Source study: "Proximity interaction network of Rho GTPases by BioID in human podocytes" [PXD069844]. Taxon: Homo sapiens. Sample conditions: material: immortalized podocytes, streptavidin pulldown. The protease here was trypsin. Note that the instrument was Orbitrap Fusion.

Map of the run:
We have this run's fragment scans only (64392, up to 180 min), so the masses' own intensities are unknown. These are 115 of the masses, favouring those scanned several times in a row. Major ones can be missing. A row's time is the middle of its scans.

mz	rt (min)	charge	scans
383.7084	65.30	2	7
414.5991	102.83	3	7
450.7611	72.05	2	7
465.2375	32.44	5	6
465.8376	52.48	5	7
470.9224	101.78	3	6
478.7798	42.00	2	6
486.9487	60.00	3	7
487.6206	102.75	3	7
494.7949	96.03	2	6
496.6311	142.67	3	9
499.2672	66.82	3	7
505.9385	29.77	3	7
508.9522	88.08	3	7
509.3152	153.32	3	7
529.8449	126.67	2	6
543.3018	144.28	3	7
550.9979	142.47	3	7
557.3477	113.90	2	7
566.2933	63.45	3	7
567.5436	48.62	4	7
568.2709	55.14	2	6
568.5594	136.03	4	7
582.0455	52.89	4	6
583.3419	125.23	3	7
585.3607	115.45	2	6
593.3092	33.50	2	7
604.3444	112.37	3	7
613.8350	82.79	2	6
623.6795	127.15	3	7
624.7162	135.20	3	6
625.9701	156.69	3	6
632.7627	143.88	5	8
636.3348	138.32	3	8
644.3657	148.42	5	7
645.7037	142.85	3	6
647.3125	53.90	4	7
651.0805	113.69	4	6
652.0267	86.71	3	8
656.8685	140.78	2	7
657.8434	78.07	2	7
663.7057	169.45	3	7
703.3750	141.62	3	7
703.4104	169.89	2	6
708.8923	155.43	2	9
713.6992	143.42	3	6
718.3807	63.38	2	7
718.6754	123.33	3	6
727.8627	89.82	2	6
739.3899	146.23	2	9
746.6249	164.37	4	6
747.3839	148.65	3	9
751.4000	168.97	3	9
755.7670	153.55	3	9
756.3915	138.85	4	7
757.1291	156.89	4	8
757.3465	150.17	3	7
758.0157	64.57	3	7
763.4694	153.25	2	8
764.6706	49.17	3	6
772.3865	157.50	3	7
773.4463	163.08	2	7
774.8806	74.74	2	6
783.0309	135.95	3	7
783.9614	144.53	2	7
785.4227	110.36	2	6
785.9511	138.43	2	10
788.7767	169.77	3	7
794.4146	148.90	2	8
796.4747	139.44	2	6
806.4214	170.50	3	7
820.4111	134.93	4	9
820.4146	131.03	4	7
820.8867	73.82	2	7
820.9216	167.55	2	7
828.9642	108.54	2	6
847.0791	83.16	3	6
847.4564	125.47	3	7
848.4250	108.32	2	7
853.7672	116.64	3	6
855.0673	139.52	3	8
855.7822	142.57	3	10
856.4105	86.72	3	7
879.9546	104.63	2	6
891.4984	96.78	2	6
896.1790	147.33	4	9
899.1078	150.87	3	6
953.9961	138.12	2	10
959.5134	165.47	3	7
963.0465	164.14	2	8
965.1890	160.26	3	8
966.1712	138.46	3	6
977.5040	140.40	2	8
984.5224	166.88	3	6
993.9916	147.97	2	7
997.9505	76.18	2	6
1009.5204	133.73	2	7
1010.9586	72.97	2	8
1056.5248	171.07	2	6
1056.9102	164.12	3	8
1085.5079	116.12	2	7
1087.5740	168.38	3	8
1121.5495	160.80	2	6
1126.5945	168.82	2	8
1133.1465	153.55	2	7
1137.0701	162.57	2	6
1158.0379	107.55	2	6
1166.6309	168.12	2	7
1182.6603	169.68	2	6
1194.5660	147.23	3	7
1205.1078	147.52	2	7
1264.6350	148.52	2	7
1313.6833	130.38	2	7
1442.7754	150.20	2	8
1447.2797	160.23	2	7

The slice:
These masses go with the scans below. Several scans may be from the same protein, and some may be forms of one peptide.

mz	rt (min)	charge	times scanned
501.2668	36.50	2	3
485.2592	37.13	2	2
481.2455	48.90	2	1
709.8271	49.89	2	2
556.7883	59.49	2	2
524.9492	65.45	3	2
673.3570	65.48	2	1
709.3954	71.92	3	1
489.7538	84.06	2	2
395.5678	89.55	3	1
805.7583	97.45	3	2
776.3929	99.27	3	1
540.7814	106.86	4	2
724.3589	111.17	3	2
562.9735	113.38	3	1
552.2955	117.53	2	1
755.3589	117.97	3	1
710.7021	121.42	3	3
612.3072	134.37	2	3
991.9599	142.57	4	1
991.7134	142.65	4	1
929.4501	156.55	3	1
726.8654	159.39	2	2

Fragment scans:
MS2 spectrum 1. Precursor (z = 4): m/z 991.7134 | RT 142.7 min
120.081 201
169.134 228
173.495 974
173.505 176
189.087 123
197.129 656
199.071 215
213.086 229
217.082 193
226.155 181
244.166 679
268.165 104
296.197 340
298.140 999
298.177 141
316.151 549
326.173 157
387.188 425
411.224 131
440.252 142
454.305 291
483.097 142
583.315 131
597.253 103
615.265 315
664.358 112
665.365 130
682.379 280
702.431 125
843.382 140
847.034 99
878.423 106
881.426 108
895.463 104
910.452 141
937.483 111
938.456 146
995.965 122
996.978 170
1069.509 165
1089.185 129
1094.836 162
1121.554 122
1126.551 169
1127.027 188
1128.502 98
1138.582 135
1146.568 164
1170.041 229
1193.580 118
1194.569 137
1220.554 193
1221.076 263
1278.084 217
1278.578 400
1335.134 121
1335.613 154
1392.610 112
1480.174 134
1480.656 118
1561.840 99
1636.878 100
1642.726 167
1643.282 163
Likeliest peptide: DTVAPVVPDLSSDIDTSNFDDLEEDKGEEETFPIPK
Certainty: fairly high
Marked peaks:
298.140,b3-18
244.166,y2
197.129,int. PV
316.151,b3
387.188,b4
1278.578,y22^2+ isotope
296.197,int. PVV
615.265,int. PDLSSD
454.305,y4
682.379,b7
213.086,int. PD
1170.041,y20^2+
169.134,int. PV-28
1278.084,y22^2+
199.071,b2-18
120.081,imm. F
1220.554,y21^2+
217.082,b2
226.155,y2-18
1069.509,y18^2+
1146.568,y10
1094.836,y29^3+
326.173,int. PDL
938.456,y16^2+
411.224,int. VVPD
583.315,b6
702.431,y6
189.087,a2
995.965,y17^2+
664.358,b7-18
268.165,int. VAP

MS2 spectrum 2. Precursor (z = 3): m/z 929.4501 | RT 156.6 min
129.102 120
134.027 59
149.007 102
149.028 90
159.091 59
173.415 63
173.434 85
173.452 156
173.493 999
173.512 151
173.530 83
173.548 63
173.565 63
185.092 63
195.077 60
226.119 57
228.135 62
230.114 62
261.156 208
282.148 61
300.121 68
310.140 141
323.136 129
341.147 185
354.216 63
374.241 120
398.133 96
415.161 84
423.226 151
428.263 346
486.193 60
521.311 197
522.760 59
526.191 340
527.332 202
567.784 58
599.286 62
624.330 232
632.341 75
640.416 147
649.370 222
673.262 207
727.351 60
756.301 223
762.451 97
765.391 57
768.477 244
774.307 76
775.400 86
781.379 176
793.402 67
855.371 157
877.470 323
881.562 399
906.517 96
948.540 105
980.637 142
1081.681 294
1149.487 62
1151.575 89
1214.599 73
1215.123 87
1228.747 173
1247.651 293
Likeliest peptide: ETQPPDLPTTALGGC(cm)PSDWIQFLNK
Certainty: fairly high
Marked peaks:
1247.651,y10
624.330,y10^2+
649.370,y5
261.156,y2
521.311,y4
341.147,b3-18
781.379,b7
423.226,int. PPDL
310.140,int. PPD
129.102,y1-18
374.241,y3
948.540,y7
762.451,y6
1151.575,b11
632.341,y5-17
1214.599,y22^2+
300.121,int. PSD
228.135,int. LGG
599.286,int. PSDWI
159.091,imm. W

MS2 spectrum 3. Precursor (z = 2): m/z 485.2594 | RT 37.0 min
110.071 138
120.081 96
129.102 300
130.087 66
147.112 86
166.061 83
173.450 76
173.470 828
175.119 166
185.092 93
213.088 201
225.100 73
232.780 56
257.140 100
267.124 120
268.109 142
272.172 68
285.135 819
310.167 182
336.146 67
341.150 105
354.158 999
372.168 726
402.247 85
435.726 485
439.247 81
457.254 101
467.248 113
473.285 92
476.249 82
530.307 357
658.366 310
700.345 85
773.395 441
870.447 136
Likeliest peptide: VPDQGAAGVR
Certainty: high
Marked peaks:
435.726,y9^2+
773.395,y8
530.307,y6
658.366,y7
175.119,y1
870.447,y9
341.150,int. PDQ
473.285,y5
402.247,y4

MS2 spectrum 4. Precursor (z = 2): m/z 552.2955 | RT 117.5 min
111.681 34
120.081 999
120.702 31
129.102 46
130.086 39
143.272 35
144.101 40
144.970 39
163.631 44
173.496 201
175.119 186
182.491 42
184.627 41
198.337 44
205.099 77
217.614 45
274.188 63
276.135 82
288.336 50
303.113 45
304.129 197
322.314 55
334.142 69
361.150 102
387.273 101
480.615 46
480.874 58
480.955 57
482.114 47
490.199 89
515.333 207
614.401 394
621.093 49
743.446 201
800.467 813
Likeliest peptide: (fo)-GAFGEVQLVR
Certainty: fairly high
Marked peaks:
120.081,imm. F
800.467,y7
614.401,y5
515.333,y4
743.446,y6
304.129,b3
175.119,y1
361.150,b4
387.273,y3
490.199,b5
276.135,a3
205.099,int. FG
334.142,int. FGE
274.188,y2

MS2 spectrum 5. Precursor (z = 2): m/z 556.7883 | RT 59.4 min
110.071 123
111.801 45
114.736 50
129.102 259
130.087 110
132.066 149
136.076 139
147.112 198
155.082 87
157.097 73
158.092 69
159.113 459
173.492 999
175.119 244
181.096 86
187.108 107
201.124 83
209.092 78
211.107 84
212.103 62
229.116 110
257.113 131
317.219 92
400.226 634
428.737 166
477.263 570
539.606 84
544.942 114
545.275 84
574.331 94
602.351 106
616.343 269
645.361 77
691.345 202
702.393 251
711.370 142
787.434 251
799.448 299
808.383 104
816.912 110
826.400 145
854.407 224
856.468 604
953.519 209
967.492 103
Likeliest peptide: GPGNPANLSGTK
Certainty: medium
Marked peaks:
129.102,y1-18
787.434,y8
147.112,y1
130.087,y1-17
808.383,b9
155.082,b2
212.103,b3

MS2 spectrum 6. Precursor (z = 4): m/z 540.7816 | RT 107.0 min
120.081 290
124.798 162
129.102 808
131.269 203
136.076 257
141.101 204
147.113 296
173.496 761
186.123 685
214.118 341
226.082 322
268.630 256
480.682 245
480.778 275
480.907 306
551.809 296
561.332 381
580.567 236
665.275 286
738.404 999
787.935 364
Likeliest peptide: NVENEVSTLKDQLEDLK(cm)K
Certainty: very low
Not ruled out: NVENEVSTLK(cm)DQLEDLKK - very low
Marked peaks for the leading candidate:
738.404,y12^2+
129.102,y1-18
186.123,a2
561.332,y4
787.935,y13^2+
214.118,b2
147.113,y1

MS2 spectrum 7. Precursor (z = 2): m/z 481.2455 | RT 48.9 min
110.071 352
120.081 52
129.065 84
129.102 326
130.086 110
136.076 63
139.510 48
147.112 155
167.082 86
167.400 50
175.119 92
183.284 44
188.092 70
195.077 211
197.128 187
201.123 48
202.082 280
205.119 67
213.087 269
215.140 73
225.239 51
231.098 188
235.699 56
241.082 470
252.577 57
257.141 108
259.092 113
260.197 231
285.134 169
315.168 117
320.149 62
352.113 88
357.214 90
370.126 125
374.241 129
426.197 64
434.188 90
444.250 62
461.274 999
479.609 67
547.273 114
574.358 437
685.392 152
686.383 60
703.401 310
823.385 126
Likeliest peptide: EEEISNLK
Certainty: high
Marked peaks:
461.274,y4
241.082,b2-18
574.358,y5
129.102,y1-18
703.401,y6
202.082,int. SN
260.197,y2
231.098,a2
147.112,y1
685.392,y6-18
374.241,y3
370.126,b3-18
315.168,int. ISN
259.092,b2
130.086,y1-17
357.214,y3-17
444.250,y4-17
201.123,int. IS

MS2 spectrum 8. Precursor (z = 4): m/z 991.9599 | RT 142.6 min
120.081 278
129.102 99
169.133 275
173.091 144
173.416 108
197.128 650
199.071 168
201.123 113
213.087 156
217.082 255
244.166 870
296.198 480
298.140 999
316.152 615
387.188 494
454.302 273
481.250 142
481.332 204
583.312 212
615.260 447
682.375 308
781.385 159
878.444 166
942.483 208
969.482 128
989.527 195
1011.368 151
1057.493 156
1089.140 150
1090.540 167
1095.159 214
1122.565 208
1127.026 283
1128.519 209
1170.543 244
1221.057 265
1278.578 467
Against scan 1, the neutral mass is about 0.99 Da heavier. The peaks in common include that scan's b2, b3, b4, b6, b7, y2 and y4. Shifted by that mass, divided by the ion's charge: that scan's y20^2+ to 1170.543, y21^2+ to 1221.057, y22^2+ to 1278.578, y29^3+ to 1095.159.
Likeliest peptide: DTVAPVVPDLSSDIDTSN(deam)FDDLEEDKGEEETFPIPK
Certainty: medium
Marked peaks:
298.140,b3-18
244.166,y2
197.128,int. PV
316.152,b3
387.188,b4
296.198,int. PVV
1278.578,y22^2+
615.260,int. PDLSSD
682.375,b7
1127.026,y19^2+
120.081,imm. F
169.133,int. PV-28
454.302,y4
1221.057,y21^2+
217.082,b2
1170.543,y20^2+
1095.159,y29^3+
583.312,b6
942.483,y8-18
989.527,b10-18
199.071,b2-18
213.087,int. PD
201.123,int. TV
129.102,y1-18

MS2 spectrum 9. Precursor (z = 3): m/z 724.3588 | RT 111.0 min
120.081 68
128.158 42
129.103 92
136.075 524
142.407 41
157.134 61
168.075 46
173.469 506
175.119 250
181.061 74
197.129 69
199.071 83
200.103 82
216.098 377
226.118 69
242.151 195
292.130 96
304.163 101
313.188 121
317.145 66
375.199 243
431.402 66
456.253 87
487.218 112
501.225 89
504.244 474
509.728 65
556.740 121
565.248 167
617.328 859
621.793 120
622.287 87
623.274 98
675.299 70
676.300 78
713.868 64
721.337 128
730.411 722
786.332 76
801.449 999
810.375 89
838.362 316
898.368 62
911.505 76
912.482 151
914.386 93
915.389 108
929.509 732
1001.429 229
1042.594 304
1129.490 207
Likeliest peptide: SQTDKDYYQLQAILEAER
Certainty: high
Marked peaks:
801.449,y7
617.328,y5
929.509,y8
730.411,y6
136.075,imm. Y
504.244,y4
216.098,b2
838.362,b7
1042.594,y9
175.119,y1
375.199,y3
1001.429,b8
1129.490,b9
242.151,int. QL
565.248,b9^2+
912.482,y8-17
721.337,b12^2+
313.188,int. LQA
556.740,b9-17^2+
621.793,b10^2+
487.218,y4-17
304.163,y2
292.130,int. YQ
456.253,y8-18^2+
199.071,b2-17
200.103,int. QA
911.505,y8-18
675.299,b6
317.145,b3

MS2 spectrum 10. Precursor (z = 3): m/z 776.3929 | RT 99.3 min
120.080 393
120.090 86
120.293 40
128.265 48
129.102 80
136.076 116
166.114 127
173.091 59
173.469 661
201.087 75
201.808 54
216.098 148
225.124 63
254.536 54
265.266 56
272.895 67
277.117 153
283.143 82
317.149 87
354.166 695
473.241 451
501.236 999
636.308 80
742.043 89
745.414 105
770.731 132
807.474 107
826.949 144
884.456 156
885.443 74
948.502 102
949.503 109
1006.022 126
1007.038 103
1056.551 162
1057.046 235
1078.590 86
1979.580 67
Likeliest peptide: SQTDKDYYQLQAILEAERR
Certainty: fairly high
Marked peaks:
473.241,int. QTDK
1057.046,y17^2+ isotope
1056.551,y17^2+
884.456,y14^2+
216.098,b2
826.949,y13^2+
770.731,parent-17^3+
166.114,y2^2+
1006.022,y16^2+
136.076,imm. Y
745.414,y12^2+
948.502,y15^2+
317.149,b3

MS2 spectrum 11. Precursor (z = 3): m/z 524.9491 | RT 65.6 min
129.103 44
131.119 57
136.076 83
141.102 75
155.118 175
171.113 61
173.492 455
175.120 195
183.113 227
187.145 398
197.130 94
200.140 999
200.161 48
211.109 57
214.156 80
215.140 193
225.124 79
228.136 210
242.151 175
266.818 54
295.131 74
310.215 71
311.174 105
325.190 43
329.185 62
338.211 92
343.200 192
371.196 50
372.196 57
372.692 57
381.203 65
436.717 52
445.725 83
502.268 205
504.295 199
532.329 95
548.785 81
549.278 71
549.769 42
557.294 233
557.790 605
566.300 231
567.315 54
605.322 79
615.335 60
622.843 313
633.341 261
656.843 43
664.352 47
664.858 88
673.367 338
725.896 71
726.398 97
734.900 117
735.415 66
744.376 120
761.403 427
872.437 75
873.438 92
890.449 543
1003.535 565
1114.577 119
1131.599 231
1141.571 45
Likeliest peptide: NLTLQLEQESNKR
Certainty: high
Marked peaks:
200.140,a2
557.790,y9-17^2+
1003.535,y8
890.449,y7
761.403,y6
187.145,int. LT-28
673.367,y11^2+
622.843,y10^2+
633.341,y5
557.294,y9-18^2+
1131.599,y9
566.300,y9^2+
228.136,b2
502.268,y8^2+
504.295,y4
175.120,y1
215.140,int. LT
343.200,int. TLQ
242.151,int. LQ
744.376,y6-17
1114.577,y9-17
311.174,b3-18
197.130,int. LT-18
664.858,y11-17^2+
445.725,y7^2+
214.156,int. LQ-28
872.437,y7-18
381.203,y6^2+
329.185,b3
615.335,y5-18
211.109,b2-17
372.692,y6-17^2+
372.196,y6-18^2+
436.717,y7-18^2+
371.196,int. QLE
325.190,int. TLQ-18

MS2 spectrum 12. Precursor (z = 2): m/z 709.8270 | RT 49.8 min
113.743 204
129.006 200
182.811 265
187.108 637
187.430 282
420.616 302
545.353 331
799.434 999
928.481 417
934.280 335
Likeliest peptide: DVEM(ox)EPVQQAEK
Certainty: low
Marked peaks:
799.434,y7
187.108,a2
928.481,y8

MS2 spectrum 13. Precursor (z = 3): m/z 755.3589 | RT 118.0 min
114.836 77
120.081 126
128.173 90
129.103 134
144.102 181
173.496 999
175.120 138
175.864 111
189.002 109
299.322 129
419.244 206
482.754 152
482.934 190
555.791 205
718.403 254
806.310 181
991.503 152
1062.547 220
Likeliest peptide: ISYHGSC(cm)PQGLADSAWIPFR isolated at M+1
Certainty: fairly high
Marked peaks:
718.403,y5
1062.547,y9
419.244,y3
806.310,b7
991.503,y8
175.120,y1
120.081,imm. F

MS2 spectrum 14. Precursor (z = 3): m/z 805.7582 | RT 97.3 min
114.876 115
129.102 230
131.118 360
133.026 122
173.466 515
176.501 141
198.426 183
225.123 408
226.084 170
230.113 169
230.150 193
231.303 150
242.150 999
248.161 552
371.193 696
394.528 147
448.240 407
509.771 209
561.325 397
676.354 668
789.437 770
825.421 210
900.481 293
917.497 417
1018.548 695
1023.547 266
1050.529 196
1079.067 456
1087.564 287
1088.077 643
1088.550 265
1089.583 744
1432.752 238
Likeliest peptide: IQELQNEKETLATQLDLAETK
Certainty: high
Marked peaks:
242.150,b2
789.437,y7
1089.583,y10
371.193,b3
1018.548,y9
676.354,y6
248.161,y2
917.497,y8
225.123,b2-17
448.240,y4
561.325,y5
1087.564,y19^2+
1432.752,y13
129.102,y1-18
509.771,y9^2+
230.150,y2-18
230.113,int. TQ

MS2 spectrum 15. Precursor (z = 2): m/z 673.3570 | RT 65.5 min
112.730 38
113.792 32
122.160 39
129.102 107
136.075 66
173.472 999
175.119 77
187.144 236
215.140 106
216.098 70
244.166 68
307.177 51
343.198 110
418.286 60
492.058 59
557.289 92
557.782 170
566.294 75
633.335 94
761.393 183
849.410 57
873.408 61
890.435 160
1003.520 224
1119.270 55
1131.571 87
Relative to scan 11, the neutral mass is about 227.13 Da lighter. The peaks in common include that scan's y1, y5, y6, y7, y8 and y9^2+.
Likeliest peptide: TLQLEQESNKR
Certainty: high
Marked peaks:
187.144,a2
1003.520,y8
761.393,y6
557.782,y9-17^2+
890.435,y7
343.198,b3
215.140,b2
633.335,y5
557.289,y9-18^2+
1131.571,y9
175.119,y1
566.294,y9^2+
873.408,y7-17

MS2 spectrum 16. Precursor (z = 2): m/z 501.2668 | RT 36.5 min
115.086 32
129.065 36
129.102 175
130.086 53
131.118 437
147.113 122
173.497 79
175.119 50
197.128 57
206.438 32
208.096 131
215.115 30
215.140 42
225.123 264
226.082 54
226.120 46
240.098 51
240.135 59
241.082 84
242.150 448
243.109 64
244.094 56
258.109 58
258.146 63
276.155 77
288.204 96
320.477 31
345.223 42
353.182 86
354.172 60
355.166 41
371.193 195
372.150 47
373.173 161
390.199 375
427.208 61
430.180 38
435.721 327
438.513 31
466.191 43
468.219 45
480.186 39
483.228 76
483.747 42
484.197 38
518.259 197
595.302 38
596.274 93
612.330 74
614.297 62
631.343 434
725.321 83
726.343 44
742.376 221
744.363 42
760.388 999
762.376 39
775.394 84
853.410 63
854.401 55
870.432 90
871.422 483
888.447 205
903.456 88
Likeliest peptide: IQELQNEK
Certainty: high
Marked peaks:
760.388,y6
871.422,y7-17
242.150,b2
631.343,y5
390.199,y3
435.721,y7-18^2+
225.123,b2-17
742.376,y6-18
888.447,y7
518.259,y4
371.193,b3
129.102,y1-18
373.173,y3-17
147.113,y1
870.432,y7-18
353.182,b3-18
276.155,y2
612.330,b5
243.109,int. QN
258.146,y2-18
354.172,b3-17
258.109,int. QE
244.094,int. NE
226.082,int. NE-18
130.086,y1-17
240.098,int. QE-18
372.150,int. QNE
595.302,b5-17
215.115,int. QN-28

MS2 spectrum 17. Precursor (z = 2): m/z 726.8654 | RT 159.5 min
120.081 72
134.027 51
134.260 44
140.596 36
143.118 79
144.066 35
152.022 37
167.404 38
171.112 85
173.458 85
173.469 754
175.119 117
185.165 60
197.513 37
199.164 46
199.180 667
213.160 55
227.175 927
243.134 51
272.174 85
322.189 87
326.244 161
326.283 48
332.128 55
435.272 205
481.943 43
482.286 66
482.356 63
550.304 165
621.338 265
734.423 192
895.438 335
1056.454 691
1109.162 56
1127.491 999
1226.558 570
Likeliest peptide: LLVAC(cm)C(cm)LADIFR
Certainty: high
Marked peaks:
1127.491,y9
227.175,b2
1056.454,y8
199.180,a2
1226.558,y10
895.438,y7
621.338,y5
435.272,y3
734.423,y6
550.304,y4
326.244,b3
175.119,y1
322.189,y2
171.112,int. VA
143.118,int. VA-28
120.081,imm. F
185.165,int. LV-28
332.128,int. VAC(cm)
213.160,int. LV

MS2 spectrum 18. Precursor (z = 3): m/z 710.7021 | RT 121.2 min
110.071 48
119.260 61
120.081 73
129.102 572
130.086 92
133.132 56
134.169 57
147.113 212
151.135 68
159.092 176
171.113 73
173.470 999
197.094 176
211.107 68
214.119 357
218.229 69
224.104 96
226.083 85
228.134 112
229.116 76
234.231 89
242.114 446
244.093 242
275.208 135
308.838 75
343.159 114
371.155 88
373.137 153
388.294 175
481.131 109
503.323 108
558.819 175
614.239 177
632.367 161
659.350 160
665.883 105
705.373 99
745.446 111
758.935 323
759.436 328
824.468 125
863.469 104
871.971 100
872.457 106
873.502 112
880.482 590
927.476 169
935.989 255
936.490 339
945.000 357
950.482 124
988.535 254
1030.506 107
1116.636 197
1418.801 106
Likeliest peptide: (fo)-NVENEVSTLKDQLEDLKK
Certainty: fairly high
Marked peaks:
880.482,y15^2+
129.102,y1-18
242.114,b2
945.000,y16^2+
214.119,a2
936.490,y16-17^2+
759.436,y13^2+ isotope
758.935,y13^2+
935.989,y16-18^2+
988.535,y8
244.093,int. EN
147.113,y1
1116.636,y9
614.239,b5
558.819,y9^2+
388.294,y3
632.367,y5
373.137,int. ENE
275.208,y2
343.159,a3
873.502,y7
745.446,y6
503.323,y4
665.883,y11^2+
871.971,y15-17^2+
224.104,b2-18
130.086,y1-17
371.155,b3
226.083,int. EN-18

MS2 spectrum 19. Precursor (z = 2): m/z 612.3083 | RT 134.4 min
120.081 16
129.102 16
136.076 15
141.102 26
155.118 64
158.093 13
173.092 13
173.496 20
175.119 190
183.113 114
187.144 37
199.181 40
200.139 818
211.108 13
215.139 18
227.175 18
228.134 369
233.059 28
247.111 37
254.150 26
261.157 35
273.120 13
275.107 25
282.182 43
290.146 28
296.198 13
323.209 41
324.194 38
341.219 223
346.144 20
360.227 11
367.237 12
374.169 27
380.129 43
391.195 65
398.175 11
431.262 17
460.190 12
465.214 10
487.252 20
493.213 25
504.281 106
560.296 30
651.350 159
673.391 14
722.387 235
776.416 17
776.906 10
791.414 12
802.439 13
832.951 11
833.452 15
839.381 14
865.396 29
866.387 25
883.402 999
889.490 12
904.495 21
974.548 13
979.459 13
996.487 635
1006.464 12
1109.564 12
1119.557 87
Likeliest peptide: NLIC(cm)AFLTDR
Certainty: high
Marked peaks:
883.402,y7
200.139,a2
996.487,y8
228.134,b2
722.387,y6
341.219,b3
175.119,y1
651.350,y5
504.281,y4
391.195,y3
380.129,int. C(cm)AF
323.209,b3-18
199.181,int. LI-28
324.194,b3-17
247.111,int. IC(cm)-28
187.144,int. LT-28
865.396,y7-18
290.146,y2
233.059,int. C(cm)A
374.169,y3-17
493.213,int. IC(cm)AF
275.107,int. IC(cm)
866.387,y7-17
487.252,y4-17
346.144,int. IC(cm)A
215.139,int. LT
227.175,int. LI
120.081,imm. F
273.120,y2-17
158.093,y1-17
979.459,y8-17
211.108,b2-17
1109.564,y9

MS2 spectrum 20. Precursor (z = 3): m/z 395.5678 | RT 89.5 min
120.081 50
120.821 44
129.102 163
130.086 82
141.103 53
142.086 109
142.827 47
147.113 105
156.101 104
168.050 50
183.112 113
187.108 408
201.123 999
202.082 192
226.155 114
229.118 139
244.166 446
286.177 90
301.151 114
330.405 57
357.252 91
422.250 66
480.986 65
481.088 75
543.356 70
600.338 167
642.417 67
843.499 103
Likeliest peptide: DILDIGANILK
Certainty: fairly high
Marked peaks:
201.123,a2
244.166,y4^2+
129.102,y1-18
229.118,b2
147.113,y1
843.499,y8
130.086,y1-17
422.250,y8^2+

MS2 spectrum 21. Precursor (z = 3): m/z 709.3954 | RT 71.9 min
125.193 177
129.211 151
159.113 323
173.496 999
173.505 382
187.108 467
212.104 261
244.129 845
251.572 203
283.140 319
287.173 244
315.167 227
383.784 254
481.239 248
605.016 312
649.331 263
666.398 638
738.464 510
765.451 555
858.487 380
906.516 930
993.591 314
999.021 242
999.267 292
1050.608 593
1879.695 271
Likeliest peptide: SVGAPGGAPTPALGPSAPQKPLR
Certainty: fairly high
Marked peaks:
906.516,y19^2+
244.129,b3
666.398,y13^2+
1050.608,y10
765.451,y15^2+
738.464,y6
187.108,b2
159.113,a2
283.140,int. GAPG
993.591,y9
212.104,int. PGG
481.239,int. PSAPQ
287.173,a4
315.167,b4

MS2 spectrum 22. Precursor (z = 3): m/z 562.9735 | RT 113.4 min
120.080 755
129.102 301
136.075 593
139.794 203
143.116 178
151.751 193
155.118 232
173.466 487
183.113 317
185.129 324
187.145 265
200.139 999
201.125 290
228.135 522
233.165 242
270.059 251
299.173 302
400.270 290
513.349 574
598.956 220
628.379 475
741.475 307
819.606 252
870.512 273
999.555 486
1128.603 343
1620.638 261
Likeliest peptide: NLALFEEELDIRPK
Certainty: high
Marked peaks:
200.139,a2
120.080,imm. F
513.349,y4
228.135,b2
999.555,y8
628.379,y5
1128.603,y9
185.129,int. LA
741.475,y6
299.173,b3
129.102,y1-18
400.270,y3
870.512,y7

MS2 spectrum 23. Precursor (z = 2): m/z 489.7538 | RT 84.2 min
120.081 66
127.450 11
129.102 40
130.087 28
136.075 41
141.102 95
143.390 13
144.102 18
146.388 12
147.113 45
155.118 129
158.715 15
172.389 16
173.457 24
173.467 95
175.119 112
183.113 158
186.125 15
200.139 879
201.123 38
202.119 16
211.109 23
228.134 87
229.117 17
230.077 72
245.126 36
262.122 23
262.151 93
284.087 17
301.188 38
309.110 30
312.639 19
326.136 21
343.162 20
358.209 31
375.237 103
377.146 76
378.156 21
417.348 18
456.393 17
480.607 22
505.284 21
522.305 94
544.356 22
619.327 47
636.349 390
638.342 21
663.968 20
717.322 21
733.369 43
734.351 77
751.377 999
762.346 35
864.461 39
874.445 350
Likeliest peptide: NIDNFLSR
Certainty: high
Marked peaks:
751.377,y6
200.139,a2
636.349,y5
183.113,int. LS-18
175.119,y1
375.237,y3
522.305,y4
262.151,y2
228.134,b2
734.351,y6-17
377.146,int. DNF
230.077,int. DN
120.081,imm. F
619.327,y5-17
733.369,y6-18
864.461,y7
201.123,int. LS
245.126,y2-17
358.209,y3-17
211.109,b2-17
326.136,b3-17
505.284,y4-17
343.162,b3
229.117,int. ID

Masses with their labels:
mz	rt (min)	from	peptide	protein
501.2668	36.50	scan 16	IQELQNEK	ROCK1
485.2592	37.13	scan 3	VPDQGAAGVR	MYO1E
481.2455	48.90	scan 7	EEEISNLK	ROCK1
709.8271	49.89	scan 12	DVEM(ox)EPVQQAEK (uncertain)	ROCK1, if the peptide is right
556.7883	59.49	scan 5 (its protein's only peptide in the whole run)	GPGNPANLSGTK (uncertain)	MFSD6L, if the peptide is right (rests on one peptide)
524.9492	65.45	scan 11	NLTLQLEQESNKR	ROCK1
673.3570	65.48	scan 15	TLQLEQESNKR	ROCK1
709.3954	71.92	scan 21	SVGAPGGAPTPALGPSAPQKPLR	NHSL3 (or a close relative)
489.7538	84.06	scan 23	NIDNFLSR	ROCK1
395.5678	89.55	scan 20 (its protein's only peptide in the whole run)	DILDIGANILK	C6orf163 (rests on one peptide)
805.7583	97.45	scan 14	IQELQNEKETLATQLDLAETK	ROCK1
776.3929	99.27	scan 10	SQTDKDYYQLQAILEAERR	ROCK1
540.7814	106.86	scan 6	NVENEVSTLKDQLEDLK(cm)K (only a guess)	ROCK1, if the peptide is right
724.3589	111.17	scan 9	SQTDKDYYQLQAILEAER	ROCK1
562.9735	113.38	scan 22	NLALFEEELDIRPK	SLC12A4
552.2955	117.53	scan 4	(fo)-GAFGEVQLVR	ROCK1 (or a close relative)
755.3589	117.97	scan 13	ISYHGSC(cm)PQGLADSAWIPFR isolated at M+1	MRC2
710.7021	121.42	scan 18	(fo)-NVENEVSTLKDQLEDLKK	ROCK1
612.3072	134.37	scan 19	NLIC(cm)AFLTDR	ROCK1 (or a close relative)
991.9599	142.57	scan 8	DTVAPVVPDLSSDIDTSN(deam)FDDLEEDKGEEETFPIPK (uncertain)	ROCK1, if the peptide is right
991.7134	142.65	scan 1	DTVAPVVPDLSSDIDTSNFDDLEEDKGEEETFPIPK	ROCK1
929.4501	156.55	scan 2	ETQPPDLPTTALGGC(cm)PSDWIQFLNK	MRC2
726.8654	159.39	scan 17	LLVAC(cm)C(cm)LADIFR	PDS5B (or a close relative)

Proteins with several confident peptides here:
- Scans 1, 4, 7, 9, 10, 11, 14, 15, 16, 18, 19 and 23: 12 peptides of Rho-associated protein kinase 1 (ROCK1, Q13464). These scans cover residues 51-58, 85-94, 311-320, 350-385, 511-528, 597-615, 771-783, 878-898 and 978-985 of its 1354 residues. 2 of the peptides could also come from a close relative. Scans 6, 8 and 12 may belong here too.
- Scans 2 and 13: 2 peptides of C-type mannose receptor 2 (MRC2, Q9UBG0). These scans cover residues 958-982 and 1255-1274 of its 1479 residues.